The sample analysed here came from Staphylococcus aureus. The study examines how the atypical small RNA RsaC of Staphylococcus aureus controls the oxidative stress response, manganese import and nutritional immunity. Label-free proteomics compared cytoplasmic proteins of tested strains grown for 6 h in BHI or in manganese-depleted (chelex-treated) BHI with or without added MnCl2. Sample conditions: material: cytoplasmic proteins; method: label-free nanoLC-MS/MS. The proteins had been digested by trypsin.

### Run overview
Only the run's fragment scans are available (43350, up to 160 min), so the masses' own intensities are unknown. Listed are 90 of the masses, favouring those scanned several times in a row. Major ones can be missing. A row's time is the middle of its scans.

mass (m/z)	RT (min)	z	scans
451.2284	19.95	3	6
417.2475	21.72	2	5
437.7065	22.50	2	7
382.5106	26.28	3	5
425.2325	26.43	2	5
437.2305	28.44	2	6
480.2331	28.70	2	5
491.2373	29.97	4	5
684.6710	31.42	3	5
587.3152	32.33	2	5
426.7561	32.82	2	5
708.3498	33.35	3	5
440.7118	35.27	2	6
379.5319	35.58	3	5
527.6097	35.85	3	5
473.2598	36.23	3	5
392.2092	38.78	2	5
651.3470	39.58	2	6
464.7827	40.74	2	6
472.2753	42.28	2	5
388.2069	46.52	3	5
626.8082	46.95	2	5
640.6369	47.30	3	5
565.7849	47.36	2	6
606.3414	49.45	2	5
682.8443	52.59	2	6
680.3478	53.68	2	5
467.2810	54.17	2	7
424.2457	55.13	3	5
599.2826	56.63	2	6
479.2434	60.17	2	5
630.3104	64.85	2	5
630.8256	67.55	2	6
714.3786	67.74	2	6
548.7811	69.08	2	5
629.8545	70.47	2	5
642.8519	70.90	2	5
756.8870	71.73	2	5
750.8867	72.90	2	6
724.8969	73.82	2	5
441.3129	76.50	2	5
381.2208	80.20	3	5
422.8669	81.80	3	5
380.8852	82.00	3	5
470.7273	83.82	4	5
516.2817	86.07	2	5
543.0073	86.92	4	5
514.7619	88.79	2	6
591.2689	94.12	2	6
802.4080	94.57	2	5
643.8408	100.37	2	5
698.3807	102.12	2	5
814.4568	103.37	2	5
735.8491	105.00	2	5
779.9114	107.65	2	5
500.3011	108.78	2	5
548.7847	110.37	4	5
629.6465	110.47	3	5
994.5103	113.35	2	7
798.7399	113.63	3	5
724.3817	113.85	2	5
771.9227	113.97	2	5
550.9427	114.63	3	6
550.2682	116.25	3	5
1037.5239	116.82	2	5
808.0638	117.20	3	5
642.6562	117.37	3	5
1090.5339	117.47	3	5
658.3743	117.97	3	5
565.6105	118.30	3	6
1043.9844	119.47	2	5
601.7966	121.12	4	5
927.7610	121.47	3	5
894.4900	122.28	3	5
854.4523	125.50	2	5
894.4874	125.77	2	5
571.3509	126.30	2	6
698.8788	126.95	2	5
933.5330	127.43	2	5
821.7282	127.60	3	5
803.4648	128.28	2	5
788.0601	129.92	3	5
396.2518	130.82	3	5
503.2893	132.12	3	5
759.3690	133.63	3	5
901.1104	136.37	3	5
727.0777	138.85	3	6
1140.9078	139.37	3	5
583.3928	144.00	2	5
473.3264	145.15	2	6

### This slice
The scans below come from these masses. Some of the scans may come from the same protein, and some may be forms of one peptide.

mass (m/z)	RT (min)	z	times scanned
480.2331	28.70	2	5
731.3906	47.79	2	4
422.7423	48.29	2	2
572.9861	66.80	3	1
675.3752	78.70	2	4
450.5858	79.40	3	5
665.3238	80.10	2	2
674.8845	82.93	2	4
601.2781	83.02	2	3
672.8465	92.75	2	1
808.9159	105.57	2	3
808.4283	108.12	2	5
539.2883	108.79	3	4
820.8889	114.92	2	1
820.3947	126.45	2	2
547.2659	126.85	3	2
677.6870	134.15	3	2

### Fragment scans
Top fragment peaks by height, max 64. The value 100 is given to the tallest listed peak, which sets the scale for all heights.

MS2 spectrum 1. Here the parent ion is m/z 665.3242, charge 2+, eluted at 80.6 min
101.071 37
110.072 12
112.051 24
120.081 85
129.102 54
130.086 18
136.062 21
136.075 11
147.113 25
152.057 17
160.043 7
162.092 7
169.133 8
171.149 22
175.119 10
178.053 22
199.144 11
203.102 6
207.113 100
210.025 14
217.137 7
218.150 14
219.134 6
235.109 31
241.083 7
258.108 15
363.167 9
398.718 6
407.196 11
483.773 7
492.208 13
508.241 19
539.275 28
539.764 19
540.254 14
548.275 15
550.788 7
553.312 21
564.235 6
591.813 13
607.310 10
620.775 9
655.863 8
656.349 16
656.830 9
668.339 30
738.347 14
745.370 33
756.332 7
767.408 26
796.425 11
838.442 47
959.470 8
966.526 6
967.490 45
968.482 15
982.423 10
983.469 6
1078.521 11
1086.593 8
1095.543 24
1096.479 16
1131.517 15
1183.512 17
Interpreted peaks:
ion	m/z
y1 +K	147.113
y4 +SYR	553.312
y5 +D	668.339
y6 +V	767.408
y7 +A	838.442
y8 +E	967.490
y9 +Q	1095.543
y9^2+	548.275
b2 +SF	235.109
b3 +Q	363.167
b4 +E	492.208
y1-H2O	129.102
y1-NH3	130.086
y9-NH3	1078.521
y9-H2O^2+	539.275
y9-NH3^2+	539.764
a2	207.113
QE internal	258.108
immonium Q	101.071
immonium F	120.081
immonium Y	136.075
Possible sequences:
1. SFQEAVDSYRK	very strong
From: Putative phosphoesterase SAV1015 (SAV1015, Q99V77)
Likely interfering peptide: FSNDEMVTMEK (2+, m/z 665.79): y3 407.196, y4 508.241, y5 607.310, y8 982.423

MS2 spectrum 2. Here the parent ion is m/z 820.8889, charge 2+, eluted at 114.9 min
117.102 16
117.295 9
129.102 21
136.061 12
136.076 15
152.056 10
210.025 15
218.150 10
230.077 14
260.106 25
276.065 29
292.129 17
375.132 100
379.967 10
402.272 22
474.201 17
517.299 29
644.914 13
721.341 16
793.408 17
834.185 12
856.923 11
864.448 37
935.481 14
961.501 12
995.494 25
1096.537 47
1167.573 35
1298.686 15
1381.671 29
Interpreted peaks:
ion	m/z
y2 +AK	218.150
y4 +AI	402.272
y5 +N[Deamidated]	517.299
y7 +FE	793.408
y8 +A	864.448
y9 +M	995.494
y10 +T	1096.537
y11 +A	1167.573
y13 +DV	1381.671
b2 +VC[Carbamidomethyl]	260.106
b3 +D	375.132
b4 +V	474.201
y1-H2O	129.102
C[Carbamidomethyl]D internal	276.065
Possible sequences:
1. VC[Carbamidomethyl]DVATMAFEN[Deamidated]AIAK	very strong
From: Methionine aminopeptidase (map, P0A078)

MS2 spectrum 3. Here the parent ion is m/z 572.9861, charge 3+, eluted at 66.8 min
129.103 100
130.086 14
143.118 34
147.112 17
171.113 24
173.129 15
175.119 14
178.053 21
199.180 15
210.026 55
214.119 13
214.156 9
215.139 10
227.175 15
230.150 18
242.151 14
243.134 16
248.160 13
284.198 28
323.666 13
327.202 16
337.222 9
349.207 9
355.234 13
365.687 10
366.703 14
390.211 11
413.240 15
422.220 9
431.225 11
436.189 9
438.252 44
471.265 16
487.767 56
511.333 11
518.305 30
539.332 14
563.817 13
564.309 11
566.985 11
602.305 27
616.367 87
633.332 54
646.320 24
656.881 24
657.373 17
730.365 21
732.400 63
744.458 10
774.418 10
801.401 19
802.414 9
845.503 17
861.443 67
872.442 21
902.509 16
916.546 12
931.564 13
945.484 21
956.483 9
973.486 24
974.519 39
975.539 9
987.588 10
Interpreted peaks:
ion	m/z
y1 +K	147.112
y2 +T	248.160
y3 +T	349.207
y6 +PGI	616.367
y7 +K	744.458
y8 +T	845.503
y9 +A	916.546
y10 +A	987.588
b4	471.265
b5 +M	602.305
b6 +Q	730.365
b6^2+	365.687
b7 +A	801.401
b8 +A	872.442
b9 +T	973.486
y1-H2O	129.103
y1-NH3	130.086
y2-H2O	230.150
precursor-H2O^3+	566.985
TKP internal	327.202
Possible sequences:
1. VRNTMQAATKPGITTK	very strong
From: Methionine aminopeptidase (map, P0A078)
Likely interfering peptide: GLLEVDKQSR (2+, m/z 572.82): b2 171.113, y1 175.119, b3 284.198, y3 390.211, b4 413.240, y4 518.305, y5 633.332, y6 732.400, y7 861.443, y8 974.519

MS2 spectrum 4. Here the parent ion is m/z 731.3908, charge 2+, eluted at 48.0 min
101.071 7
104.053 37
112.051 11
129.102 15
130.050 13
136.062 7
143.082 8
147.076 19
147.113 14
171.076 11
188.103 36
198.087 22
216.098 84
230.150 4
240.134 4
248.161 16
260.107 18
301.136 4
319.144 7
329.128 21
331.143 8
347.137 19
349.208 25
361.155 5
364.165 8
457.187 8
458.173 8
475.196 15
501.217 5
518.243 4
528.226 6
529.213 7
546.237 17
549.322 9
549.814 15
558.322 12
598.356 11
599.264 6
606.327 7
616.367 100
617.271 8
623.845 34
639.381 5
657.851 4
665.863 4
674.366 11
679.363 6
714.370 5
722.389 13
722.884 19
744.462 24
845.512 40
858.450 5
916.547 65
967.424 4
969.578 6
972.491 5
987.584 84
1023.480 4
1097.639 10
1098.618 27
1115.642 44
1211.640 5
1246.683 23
Against scan 3, the neutral mass is about 255.17 Da lighter. Recurring here: scan 3's y1, y2, y3, y6, y7, y8, y9 and y10. Shifted by that mass: that scan's b4 to 216.098 (b2 here), b5 to 347.137 (b3 here), b6 to 475.196 (b4 here), b7 to 546.237 (b5 here), b8 to 617.271 (b6 here).
Interpreted peaks:
ion	m/z
y1 +K	147.113
y2 +T	248.161
y3 +T	349.208
y6 +PGI	616.367
y7 +K	744.462
y8 +T	845.512
y9 +A	916.547
y10 +A	987.584
y11 +Q	1115.642
y11^2+	558.322
y12 +M	1246.683
y12^2+	623.845
y13^2+ +T	674.366
b2 +NT	216.098
b3 +M	347.137
b4 +Q	475.196
b5 +A	546.237
b6 +A	617.271
y1-H2O	129.102
y2-H2O	230.150
y6-H2O	598.356
y10-H2O	969.578
y11-H2O	1097.639
y11-NH3	1098.618
y11-H2O^2+	549.322
y11-NH3^2+	549.814
b2-H2O	198.087
b3-H2O	329.128
b4-H2O	457.187
b4-NH3	458.173
b5-H2O	528.226
b5-NH3	529.213
b6-H2O	599.264
a2	188.103
a3	319.144
a5	518.243
precursor-H2O^2+	722.389
precursor-NH3^2+	722.884
AA internal	143.082
MQ internal	260.107
MQA internal	331.143
TMQ internal	361.155
immonium Q	101.071
immonium M	104.053
Possible sequences:
1. NTMQAATKPGITTK	very strong
From: Methionine aminopeptidase (map, P0A078)

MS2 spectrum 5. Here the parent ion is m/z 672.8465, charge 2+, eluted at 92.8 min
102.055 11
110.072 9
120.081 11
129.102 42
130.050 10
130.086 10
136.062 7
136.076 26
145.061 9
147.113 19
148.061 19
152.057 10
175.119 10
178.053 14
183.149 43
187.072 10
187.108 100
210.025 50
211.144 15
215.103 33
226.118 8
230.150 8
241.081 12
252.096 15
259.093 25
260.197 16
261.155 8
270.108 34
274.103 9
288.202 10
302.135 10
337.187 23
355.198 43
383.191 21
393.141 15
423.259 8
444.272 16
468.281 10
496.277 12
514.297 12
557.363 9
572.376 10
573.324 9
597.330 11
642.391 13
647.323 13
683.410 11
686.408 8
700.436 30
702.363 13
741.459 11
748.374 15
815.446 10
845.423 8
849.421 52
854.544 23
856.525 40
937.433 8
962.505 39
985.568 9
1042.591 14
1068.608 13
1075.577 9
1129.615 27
Interpreted peaks:
ion	m/z
y1 +E	148.061
y5	647.323
y6 +T	748.374
y7 +T	849.421
y8 +L	962.505
y9 +I	1075.577
b3 +DGP	270.108
b4 +I	383.191
b5 +L	496.277
b6 +T	597.330
b10	1068.608
y1-H2O	130.050
y2-H2O	259.093
b3-H2O	252.096
a2	145.061
a4	355.198
a5	468.281
immonium E	102.055
Possible sequences:
1. DGPILTTKIEEE	very strong
From: Methionine aminopeptidase (map, P0A078)

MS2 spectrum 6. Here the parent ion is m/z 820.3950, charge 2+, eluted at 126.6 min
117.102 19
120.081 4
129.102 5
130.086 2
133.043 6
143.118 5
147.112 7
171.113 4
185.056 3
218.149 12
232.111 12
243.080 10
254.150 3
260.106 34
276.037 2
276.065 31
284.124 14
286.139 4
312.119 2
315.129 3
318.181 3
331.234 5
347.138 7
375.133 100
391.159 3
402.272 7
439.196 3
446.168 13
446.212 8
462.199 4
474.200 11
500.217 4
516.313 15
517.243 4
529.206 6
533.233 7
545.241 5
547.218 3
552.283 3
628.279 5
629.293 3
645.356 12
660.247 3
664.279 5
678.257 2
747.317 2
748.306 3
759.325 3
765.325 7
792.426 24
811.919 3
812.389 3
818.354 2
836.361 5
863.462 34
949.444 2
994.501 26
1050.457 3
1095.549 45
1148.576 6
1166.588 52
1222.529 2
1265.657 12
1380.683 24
Compared with scan 2, this peptide measures about 0.99 Da lighter. Recurring here: that scan's b2, b3, b4, y2 and y4. Shifted by that mass: that scan's y5 to 516.313, y7 to 792.426, y8 to 863.462, y9 to 994.501, y10 to 1095.549.
Interpreted peaks:
ion	m/z
y1 +K	147.112
y2 +A	218.149
y3 +I	331.234
y4 +A	402.272
y5 +N	516.313
y6 +E	645.356
y7 +F	792.426
y8 +A	863.462
y9 +M	994.501
y10 +T	1095.549
y11 +A	1166.588
y12 +V	1265.657
y13 +D	1380.683
b2 +VC[Carbamidomethyl]	260.106
b3 +D	375.133
b4 +V	474.200
b5 +A	545.241
y1-H2O	129.102
y1-NH3	130.086
y11-H2O	1148.576
b6-H2O	628.279
a2	232.111
a3	347.138
a5	517.243
VA-CO internal	143.118
VA internal	171.113
C[Carbamidomethyl]D internal	276.065
DVA internal	286.139
ENA internal	315.129
FEN internal	391.159
C[Carbamidomethyl]DVA internal	446.168
AFEN internal	462.199
immonium F	120.081
immonium C(cam)	133.043
Possible sequences:
1. VC[Carbamidomethyl]DVATMAFENAIAK	very strong
From: Methionine aminopeptidase (map, P0A078)

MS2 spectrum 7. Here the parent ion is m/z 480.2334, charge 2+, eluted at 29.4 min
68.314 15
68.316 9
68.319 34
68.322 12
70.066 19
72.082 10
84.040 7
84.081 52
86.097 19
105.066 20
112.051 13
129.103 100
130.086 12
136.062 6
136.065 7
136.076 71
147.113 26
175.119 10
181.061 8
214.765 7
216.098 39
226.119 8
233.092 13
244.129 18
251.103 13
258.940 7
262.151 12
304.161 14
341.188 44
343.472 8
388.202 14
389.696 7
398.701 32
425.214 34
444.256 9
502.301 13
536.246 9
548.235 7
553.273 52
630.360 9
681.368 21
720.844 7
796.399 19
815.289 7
Interpreted peaks:
ion	m/z
y1 +R	175.119
y2 +S	262.151
y3 +Y	425.214
y4 +Q	553.273
y5 +K	681.368
y5^2+	341.188
y6 +D	796.399
y6^2+	398.701
y4-NH3	536.246
y6-H2O^2+	389.696
a2	251.103
immonium K-NH3	84.081
immonium Y	136.076
Possible sequences:
1. YDKQYSR	very strong
From: Putative phosphoesterase SAV1015 (SAV1015, Q99V77)

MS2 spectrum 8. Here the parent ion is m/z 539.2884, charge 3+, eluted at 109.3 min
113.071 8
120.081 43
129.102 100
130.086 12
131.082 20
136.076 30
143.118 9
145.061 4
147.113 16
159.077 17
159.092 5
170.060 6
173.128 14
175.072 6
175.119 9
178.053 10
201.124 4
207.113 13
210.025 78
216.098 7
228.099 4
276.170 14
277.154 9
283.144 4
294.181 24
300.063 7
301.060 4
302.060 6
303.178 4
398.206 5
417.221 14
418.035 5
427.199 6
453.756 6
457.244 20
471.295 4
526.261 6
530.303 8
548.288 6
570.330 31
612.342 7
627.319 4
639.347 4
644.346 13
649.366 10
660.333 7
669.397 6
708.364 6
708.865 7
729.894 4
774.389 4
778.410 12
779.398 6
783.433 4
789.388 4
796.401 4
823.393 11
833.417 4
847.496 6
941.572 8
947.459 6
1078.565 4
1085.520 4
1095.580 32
Interpreted peaks:
ion	m/z
y1 +K	147.113
y2 +F	294.181
y3 +Y	457.244
y4 +I	570.330
y5 +V	669.397
y6 +N	783.433
y9 +PTN	1095.580
y10^2+ +K	612.342
b2 +AS	159.077
b8	833.417
b9 +N	947.459
y1-H2O	129.102
y1-NH3	130.086
y2-H2O	276.170
y2-NH3	277.154
y9-NH3	1078.565
b3-H2O	228.099
a2	131.082
PTNNV internal	526.261
PTNNVI internal	639.347
immonium F	120.081
immonium Y	136.076
Possible sequences:
1. ASSFKPTNNVIYFK	very strong
From: Putative phosphoesterase SAV1015 (SAV1015, Q99V77)

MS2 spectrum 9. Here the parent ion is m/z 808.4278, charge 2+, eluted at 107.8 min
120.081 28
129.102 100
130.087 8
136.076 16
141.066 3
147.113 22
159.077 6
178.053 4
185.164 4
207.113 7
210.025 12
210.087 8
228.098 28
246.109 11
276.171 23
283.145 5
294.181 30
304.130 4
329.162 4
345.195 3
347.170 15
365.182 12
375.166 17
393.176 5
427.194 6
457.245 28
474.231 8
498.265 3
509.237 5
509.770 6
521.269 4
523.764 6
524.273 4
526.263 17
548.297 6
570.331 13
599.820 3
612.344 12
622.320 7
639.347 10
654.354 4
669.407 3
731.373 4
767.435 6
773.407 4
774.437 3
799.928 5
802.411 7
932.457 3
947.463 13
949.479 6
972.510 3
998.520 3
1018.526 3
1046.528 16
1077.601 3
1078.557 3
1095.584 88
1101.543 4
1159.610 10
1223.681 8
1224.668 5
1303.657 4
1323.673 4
Same neutral mass as scan 8, in a different charge state, but 2 min earlier. Recurring here: that scan's b9, y1, y2, y3, y4, y5, y9 and y10^2+.
Interpreted peaks:
ion	m/z
y1 +K	147.113
y2 +F	294.181
y3 +Y	457.245
y4 +I	570.331
y5 +V	669.407
y8 +TNN	998.520
y9 +P	1095.584
y9^2+	548.297
y10 +K	1223.681
y10^2+	612.344
b2 +AS	159.077
b3 +S	246.109
b4 +F	393.176
b5 +K	521.269
b9	947.463
b9^2+	474.231
b10 +V	1046.528
b10^2+	523.764
b11 +I	1159.610
y1-H2O	129.102
y1-NH3	130.087
y2-H2O	276.171
y9-NH3	1078.557
b2-H2O	141.066
b3-H2O	228.098
b4-H2O	375.166
a4	365.182
a10	1018.526
precursor-NH3^2+	799.928
PTNN internal	427.194
PTNNV internal	526.263
PTNNVI internal	639.347
immonium F	120.081
immonium Y	136.076
Possible sequences:
1. ASSFKPTNNVIYFK	very strong
From: Putative phosphoesterase SAV1015 (SAV1015, Q99V77)

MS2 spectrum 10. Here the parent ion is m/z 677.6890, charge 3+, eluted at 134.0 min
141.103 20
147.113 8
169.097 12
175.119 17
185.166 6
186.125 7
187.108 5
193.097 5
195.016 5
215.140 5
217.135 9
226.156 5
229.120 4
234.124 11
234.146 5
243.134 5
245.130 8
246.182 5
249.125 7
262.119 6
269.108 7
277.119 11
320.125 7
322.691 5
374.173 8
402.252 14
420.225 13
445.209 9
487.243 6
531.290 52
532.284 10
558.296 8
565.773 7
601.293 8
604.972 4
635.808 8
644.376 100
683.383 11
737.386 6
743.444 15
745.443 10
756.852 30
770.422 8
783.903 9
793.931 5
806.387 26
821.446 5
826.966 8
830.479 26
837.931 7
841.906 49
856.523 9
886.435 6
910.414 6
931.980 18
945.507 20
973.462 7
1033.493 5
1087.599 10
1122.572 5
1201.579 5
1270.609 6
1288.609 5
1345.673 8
Interpreted peaks:
ion	m/z
y1 +R	175.119
y3 +QV	402.252
y4 +E	531.290
y5 +I	644.376
y5^2+	322.691
y6 +V	743.444
y7 +S	830.479
y8 +D	945.507
y12	1345.673
y13^2+ +K	737.386
y14^2+ +I	793.931
y16^2+ +FE	931.980
b2 +AP	169.097
b4 +FE	445.209
b5 +I	558.296
b9	973.462
b9^2+	487.243
b11 +LD	1201.579
b11^2+	601.293
b12 +S	1288.609
b12-H2O	1270.609
b12-H2O^2+	635.808
a2	141.103
SV internal	187.108
EI-CO internal	215.140
PF-CO internal	217.135
DL internal	229.120
EI internal	243.134
PF internal	245.130
FE-CO internal	249.125
FE internal	277.119
PFE internal	374.173
Possible sequences:
1. APFEIKDGDLDSVIEQVR	strong
From: a variant or close relative of Putative phosphoesterase SAV1015 (SAV1015, Q99V77)

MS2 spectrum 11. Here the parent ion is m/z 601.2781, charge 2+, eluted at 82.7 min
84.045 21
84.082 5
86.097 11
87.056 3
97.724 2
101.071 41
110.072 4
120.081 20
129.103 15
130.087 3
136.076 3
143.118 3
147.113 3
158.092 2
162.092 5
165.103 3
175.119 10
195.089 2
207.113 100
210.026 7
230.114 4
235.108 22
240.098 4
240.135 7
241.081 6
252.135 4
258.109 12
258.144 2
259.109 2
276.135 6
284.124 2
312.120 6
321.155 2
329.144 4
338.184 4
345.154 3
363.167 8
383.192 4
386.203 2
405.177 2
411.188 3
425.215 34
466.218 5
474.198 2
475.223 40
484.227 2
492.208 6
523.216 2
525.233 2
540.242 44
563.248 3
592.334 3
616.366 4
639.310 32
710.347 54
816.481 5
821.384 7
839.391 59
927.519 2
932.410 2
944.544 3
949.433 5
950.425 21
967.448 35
Compared with scan 1, the neutral mass is about 128.09 Da lighter. Recurring here: that scan's b2, b3 and b4. Moved by the same mass: scan 1's y4 to 425.215 (y3 here), y5 to 540.242 (y4 here), y6 to 639.310 (y5 here), y7 to 710.347 (y6 here), y8 to 839.391 (y7 here).
Interpreted peaks:
ion	m/z
y1 +R	175.119
y2 +Y	338.184
y3 +S	425.215
y4 +D	540.242
y5 +V	639.310
y6 +A	710.347
y7 +E	839.391
y8 +Q	967.448
y8^2+	484.227
b2 +SF	235.108
b3 +Q	363.167
b4 +E	492.208
b5 +A	563.248
y1-NH3	158.092
y2-NH3	321.155
y4-NH3	523.216
y7-H2O	821.384
y8-H2O	949.433
y8-NH3	950.425
y8-H2O^2+	475.223
b3-H2O	345.154
b4-H2O	474.198
a2	207.113
QE-CO internal	230.114
QE-H2O internal	240.098
QE internal	258.109
FQ internal	276.135
QEA internal	329.144
FQE internal	405.177
immonium E-H2O	84.045
immonium Q	101.071
immonium F	120.081
immonium Y	136.076
Possible sequences:
1. SFQEAVDSYR	very strong
From: Putative phosphoesterase SAV1015 (SAV1015, Q99V77)
Likely interfering peptide: EKQSIIDQIK (2+, m/z 601.34): y1 147.113, b2 258.144, b3 386.203, y5 616.366, y7 816.481, y8 944.544

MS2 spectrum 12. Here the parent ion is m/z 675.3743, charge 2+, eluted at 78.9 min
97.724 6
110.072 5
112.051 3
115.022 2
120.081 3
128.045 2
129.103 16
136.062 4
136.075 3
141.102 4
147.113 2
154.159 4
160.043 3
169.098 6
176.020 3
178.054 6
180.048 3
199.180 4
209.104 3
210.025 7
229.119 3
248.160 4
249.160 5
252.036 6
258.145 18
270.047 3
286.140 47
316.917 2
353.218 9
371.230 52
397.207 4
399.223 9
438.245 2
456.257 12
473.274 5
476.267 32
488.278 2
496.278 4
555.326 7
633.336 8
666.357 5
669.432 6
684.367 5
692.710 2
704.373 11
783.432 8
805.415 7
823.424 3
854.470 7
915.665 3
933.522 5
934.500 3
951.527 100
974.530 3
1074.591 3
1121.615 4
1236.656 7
Interpreted peaks:
ion	m/z
y1 +K	147.113
y2 +T	248.160
y4 +HA	456.257
y5 +V	555.326
y6 +E	684.367
y7 +V	783.432
y8 +A	854.470
y9 +P	951.527
y9^2+	476.267
y11 +GI	1121.615
y12 +N[Deamidated]	1236.656
b2 +IN[Deamidated]	229.119
b3 +G	286.140
b4 +I	399.223
b5 +P	496.278
y1-H2O	129.103
y4-H2O	438.245
y9-H2O	933.522
y9-NH3	934.500
a3	258.145
a4	371.230
PA-CO internal	141.102
PA internal	169.098
HA internal	209.104
PAVE internal	397.207
PAVEVH internal	633.336
immonium H	110.072
Possible sequences:
1. IN[Deamidated]GIPAVEVHATK	very strong
From: Putative phosphoesterase SAV1015 (SAV1015, Q99V77)

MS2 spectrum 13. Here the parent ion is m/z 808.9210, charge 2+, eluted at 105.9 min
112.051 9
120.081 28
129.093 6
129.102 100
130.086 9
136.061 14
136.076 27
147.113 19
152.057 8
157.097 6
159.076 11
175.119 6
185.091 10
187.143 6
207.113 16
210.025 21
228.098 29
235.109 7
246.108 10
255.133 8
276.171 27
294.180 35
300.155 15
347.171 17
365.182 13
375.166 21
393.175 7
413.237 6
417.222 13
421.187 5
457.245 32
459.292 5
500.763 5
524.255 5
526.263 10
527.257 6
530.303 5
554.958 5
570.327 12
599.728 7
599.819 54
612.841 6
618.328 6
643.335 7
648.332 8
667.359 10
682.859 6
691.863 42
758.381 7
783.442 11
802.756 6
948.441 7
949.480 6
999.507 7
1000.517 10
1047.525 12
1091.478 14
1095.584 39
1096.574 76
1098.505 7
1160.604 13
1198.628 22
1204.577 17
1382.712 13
Relative to scan 8, this peptide measures about 0.98 Da heavier. The peaks in common include that scan's b2, y1, y2, y3, y4 and y6. Moved by the same mass, divided by the ion's charge: that scan's b9 to 948.441, y9 to 1096.574, y10^2+ to 612.841.
Interpreted peaks:
ion	m/z
y1 +K	147.113
y2 +F	294.180
y3 +Y	457.245
y4 +I	570.327
y6 +NV	783.442
y8 +TN[Deamidated]	999.507
y9 +P	1096.574
y10^2+ +K	612.841
b2 +AS	159.076
b3 +S	246.108
b4 +F	393.175
b6 +KP	618.328
b9 +TN[Deamidated]N	948.441
b10 +V	1047.525
b10^2+	524.255
b11 +I	1160.604
y1-H2O	129.102
y1-NH3	130.086
y2-H2O	276.171
b3-H2O	228.098
b4-H2O	375.166
a4	365.182
immonium F	120.081
immonium Y	136.076
Possible sequences:
1. ASSFKPTN[Deamidated]NVIYFK	strong
2. ASSFKPTNN[Deamidated]VIYFK	very weak
Localization is not certain.
From: Putative phosphoesterase SAV1015 (SAV1015, Q99V77)

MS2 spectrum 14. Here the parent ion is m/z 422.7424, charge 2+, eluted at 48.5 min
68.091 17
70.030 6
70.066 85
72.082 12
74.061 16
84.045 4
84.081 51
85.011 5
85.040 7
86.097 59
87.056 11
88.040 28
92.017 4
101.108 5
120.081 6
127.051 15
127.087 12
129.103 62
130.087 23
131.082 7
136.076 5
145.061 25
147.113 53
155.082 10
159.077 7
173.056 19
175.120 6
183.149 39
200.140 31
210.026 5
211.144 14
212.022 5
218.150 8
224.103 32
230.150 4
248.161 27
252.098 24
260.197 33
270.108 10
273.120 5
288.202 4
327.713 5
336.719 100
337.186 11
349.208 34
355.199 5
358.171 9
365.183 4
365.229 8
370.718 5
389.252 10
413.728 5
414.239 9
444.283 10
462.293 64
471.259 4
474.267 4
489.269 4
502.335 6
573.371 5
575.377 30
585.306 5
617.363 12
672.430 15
Relative to scan 5, this peptide measures about 500.21 Da lighter. Shared peaks include scan 5's b3. Moved by the same mass: that scan's y5 to 147.113 (y1 here), y6 to 248.161 (y2 here), y7 to 349.208 (y3 here), y8 to 462.293 (y4 here), y9 to 575.377 (y5 here).
Interpreted peaks:
ion	m/z
y1 +K	147.113
y2 +T	248.161
y3 +T	349.208
y4 +L	462.293
y5 +I	575.377
y6 +P	672.430
y6^2+	336.719
y7^2+ +G	365.229
b2 +DG	173.056
b3 +P	270.108
y1-H2O	129.103
y1-NH3	130.087
y2-H2O	230.150
y4-H2O	444.283
y6-H2O^2+	327.713
b3-H2O	252.098
b4-H2O	365.183
a1	88.040
a2	145.061
GP-CO internal	127.087
GP internal	155.082
PI-CO internal	183.149
PI internal	211.144
immonium P	70.066
immonium T	74.061
immonium K-NH3	84.081
immonium L/I	86.097
immonium K	101.108
Possible sequences:
1. DGPILTTK	strong
From: Methionine aminopeptidase (map, P0A078)

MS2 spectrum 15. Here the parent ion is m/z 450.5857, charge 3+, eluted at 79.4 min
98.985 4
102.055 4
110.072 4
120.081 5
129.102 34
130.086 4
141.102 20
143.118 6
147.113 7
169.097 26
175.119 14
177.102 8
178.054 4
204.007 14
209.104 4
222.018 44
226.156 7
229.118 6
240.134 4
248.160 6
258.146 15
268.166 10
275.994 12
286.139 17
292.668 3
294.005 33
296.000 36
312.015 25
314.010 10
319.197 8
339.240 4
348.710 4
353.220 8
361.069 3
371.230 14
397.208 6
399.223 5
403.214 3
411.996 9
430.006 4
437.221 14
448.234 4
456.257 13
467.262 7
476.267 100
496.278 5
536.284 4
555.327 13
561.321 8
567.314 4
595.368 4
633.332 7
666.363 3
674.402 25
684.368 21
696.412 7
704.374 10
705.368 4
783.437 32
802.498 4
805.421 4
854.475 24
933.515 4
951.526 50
The same neutral mass as scan 12, at another charge. Recurring here: scan 12's y2, y4, y5, y6, y7, y8, y9 and y9^2+.
Interpreted peaks:
ion	m/z
y1 +K	147.113
y2 +T	248.160
y3 +A	319.197
y4 +H	456.257
y5 +V	555.327
y6 +E	684.368
y7 +V	783.437
y8 +A	854.475
y9 +P	951.526
y9^2+	476.267
y11^2+ +GI	561.321
b2 +IN[Deamidated]	229.118
b3 +G	286.139
b4 +I	399.223
b5 +P	496.278
b6 +A	567.314
y1-H2O	129.102
y1-NH3	130.086
y6-H2O	666.363
y9-H2O	933.515
y9-H2O^2+	467.262
a3	258.146
a4	371.230
PA-CO internal	141.102
PA internal	169.097
HA internal	209.104
GIP internal	268.166
PAVE internal	397.208
PAVEVH internal	633.332
immonium E	102.055
immonium H	110.072
Possible sequences:
1. IN[Deamidated]GIPAVEVHATK	very strong
From: Putative phosphoesterase SAV1015 (SAV1015, Q99V77)

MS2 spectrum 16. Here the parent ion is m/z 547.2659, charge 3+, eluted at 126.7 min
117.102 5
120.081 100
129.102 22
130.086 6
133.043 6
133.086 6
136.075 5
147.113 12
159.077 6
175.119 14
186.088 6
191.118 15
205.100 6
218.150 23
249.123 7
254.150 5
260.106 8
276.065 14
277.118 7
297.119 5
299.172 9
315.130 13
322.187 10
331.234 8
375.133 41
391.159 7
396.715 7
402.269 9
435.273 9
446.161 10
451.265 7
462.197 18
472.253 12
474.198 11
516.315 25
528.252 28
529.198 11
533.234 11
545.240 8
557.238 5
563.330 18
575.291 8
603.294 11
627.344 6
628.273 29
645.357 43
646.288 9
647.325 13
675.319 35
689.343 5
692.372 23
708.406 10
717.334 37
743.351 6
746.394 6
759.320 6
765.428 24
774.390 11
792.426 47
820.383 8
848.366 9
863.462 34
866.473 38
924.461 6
The same neutral mass as scan 6, in a different charge state and at about the same time. Shared peaks include that scan's y1, y2, y3, y4, y5, y6, y7 and y8.
Interpreted peaks:
ion	m/z
y1 +K	147.113
y2 +A	218.150
y3 +I	331.234
y4 +A	402.269
y5 +N	516.315
y6 +E	645.357
y7 +F	792.426
y7^2+	396.715
y8 +A	863.462
b2 +VC[Carbamidomethyl]	260.106
b3 +D	375.133
b4 +V	474.198
b5 +A	545.240
b6 +T	646.288
b8 +MA	848.366
y1-H2O	129.102
y1-NH3	130.086
y6-H2O	627.344
b6-H2O	628.273
b7-H2O	759.320
NA internal	186.088
FE-CO internal	249.123
C[Carbamidomethyl]D internal	276.065
FE internal	277.118
ENA-H2O internal	297.119
NAI internal	299.172
ENA internal	315.130
FEN internal	391.159
AFEN internal	462.197
immonium F	120.081
immonium C(cam)	133.043
Possible sequences:
1. VC[Carbamidomethyl]DVATMAFENAIAK	very strong
From: Methionine aminopeptidase (map, P0A078)
Likely interfering peptide: RVESMNMTEQIFR (3+, m/z 547.60): y1 175.119, y2 322.187, y3 435.273, b4 472.253, y4 563.330, b5 603.294, y5 692.372, b6 717.334, y7 924.461

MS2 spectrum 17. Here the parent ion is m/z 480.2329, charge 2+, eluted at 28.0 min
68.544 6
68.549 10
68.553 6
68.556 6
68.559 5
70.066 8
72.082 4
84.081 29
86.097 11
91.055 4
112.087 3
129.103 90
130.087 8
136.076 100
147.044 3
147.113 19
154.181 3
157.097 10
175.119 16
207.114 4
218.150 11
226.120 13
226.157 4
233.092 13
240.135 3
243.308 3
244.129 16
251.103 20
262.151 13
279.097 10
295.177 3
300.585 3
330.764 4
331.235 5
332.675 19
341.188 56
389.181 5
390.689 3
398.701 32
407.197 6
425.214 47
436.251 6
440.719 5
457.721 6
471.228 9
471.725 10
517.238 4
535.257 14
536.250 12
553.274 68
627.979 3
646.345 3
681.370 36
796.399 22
The same precursor as scan 7. Shared peaks include scan 7's y1, y2, y3, y4, y5, y5^2+, y6 and y6^2+.
Interpreted peaks:
ion	m/z
y1 +R	175.119
y2 +S	262.151
y3 +Y	425.214
y4 +Q	553.274
y5 +K	681.370
y5^2+	341.188
y6 +D	796.399
y6^2+	398.701
b2 +YD	279.097
b3 +K	407.197
b4 +Q	535.257
y4-NH3	536.250
y5-NH3^2+	332.675
b3-H2O	389.181
b4-H2O	517.238
a2	251.103
precursor-H2O^2+	471.228
precursor-NH3^2+	471.725
DK internal	244.129
immonium K-NH3	84.081
immonium R-NH3	112.087
immonium Y	136.076
Possible sequences:
1. YDKQYSR	very strong
From: Putative phosphoesterase SAV1015 (SAV1015, Q99V77)

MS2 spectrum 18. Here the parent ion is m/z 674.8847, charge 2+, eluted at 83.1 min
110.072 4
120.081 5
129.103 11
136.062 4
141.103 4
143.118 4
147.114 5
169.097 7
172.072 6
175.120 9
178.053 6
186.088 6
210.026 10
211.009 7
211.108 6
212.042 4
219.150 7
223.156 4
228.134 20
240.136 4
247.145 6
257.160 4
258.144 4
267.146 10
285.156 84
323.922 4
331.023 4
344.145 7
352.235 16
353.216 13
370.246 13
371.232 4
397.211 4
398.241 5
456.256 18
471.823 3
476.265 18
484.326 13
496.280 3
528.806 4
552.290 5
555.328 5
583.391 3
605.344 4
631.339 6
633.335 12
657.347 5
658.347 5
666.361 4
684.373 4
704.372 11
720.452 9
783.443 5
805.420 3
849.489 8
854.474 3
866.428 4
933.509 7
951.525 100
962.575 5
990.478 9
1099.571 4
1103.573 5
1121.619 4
Compared with scan 12, the neutral mass is about 0.98 Da lighter. Recurring here: scan 12's y4, y5, y6, y7, y8, y9, y9^2+ and y11. Shifted by that mass: that scan's b2 to 228.134, b3 to 285.156, b4 to 398.241.
Interpreted peaks:
ion	m/z
y1 +K	147.114
y4 +HAT	456.256
y5 +V	555.328
y6 +E	684.373
y7 +V	783.443
y8 +A	854.474
y9 +P	951.525
y9^2+	476.265
y11 +GI	1121.619
b2 +IN	228.134
b3 +G	285.156
b4 +I	398.241
y1-H2O	129.103
y9-H2O	933.509
b2-NH3	211.108
b3-H2O	267.146
a3	257.160
a4	370.246
precursor-NH3^2+	666.361
PA-CO internal	141.103
PA internal	169.097
NG internal	172.072
PAVE internal	397.211
PAVEV internal	496.280
PAVEVH internal	633.335
immonium H	110.072
Possible sequences:
1. INGIPAVEVHATK	very strong
From: Putative phosphoesterase SAV1015 (SAV1015, Q99V77)

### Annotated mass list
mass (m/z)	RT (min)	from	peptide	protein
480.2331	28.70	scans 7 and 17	YDKQYSR	SAV1015
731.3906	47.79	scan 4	NTMQAATKPGITTK	map
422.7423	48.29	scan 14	DGPILTTK	map
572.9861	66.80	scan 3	VRNTMQAATKPGITTK	map
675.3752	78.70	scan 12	IN[Deamidated]GIPAVEVHATK	SAV1015
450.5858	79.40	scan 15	IN[Deamidated]GIPAVEVHATK	SAV1015
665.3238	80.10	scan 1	SFQEAVDSYRK	SAV1015
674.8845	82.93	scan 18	INGIPAVEVHATK	SAV1015
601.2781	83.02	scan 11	SFQEAVDSYR	SAV1015
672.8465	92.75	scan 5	DGPILTTKIEEE	map
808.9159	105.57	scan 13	ASSFKPTN[Deamidated]NVIYFK (site uncertain)	SAV1015
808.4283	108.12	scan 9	ASSFKPTNNVIYFK	SAV1015
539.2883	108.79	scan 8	ASSFKPTNNVIYFK	SAV1015
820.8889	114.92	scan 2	VC[Carbamidomethyl]DVATMAFEN[Deamidated]AIAK	map
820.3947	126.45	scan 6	VC[Carbamidomethyl]DVATMAFENAIAK	map
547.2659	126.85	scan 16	VC[Carbamidomethyl]DVATMAFENAIAK	map
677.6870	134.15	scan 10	APFEIKDGDLDSVIEQVR	a variant or close relative of SAV1015

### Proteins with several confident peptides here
- Scans 1, 7, 8, 9, 10, 11, 12, 13, 15, 17 and 18: 6 peptides of Putative phosphoesterase SAV1015 (SAV1015, Q99V77) or of its close relatives.
- Scans 2, 3, 4, 5, 6, 14 and 16: 5 peptides of Methionine aminopeptidase (map, P0A078). These scans cover residues 22-37, 122-136 and 241-252 of its 252 residues.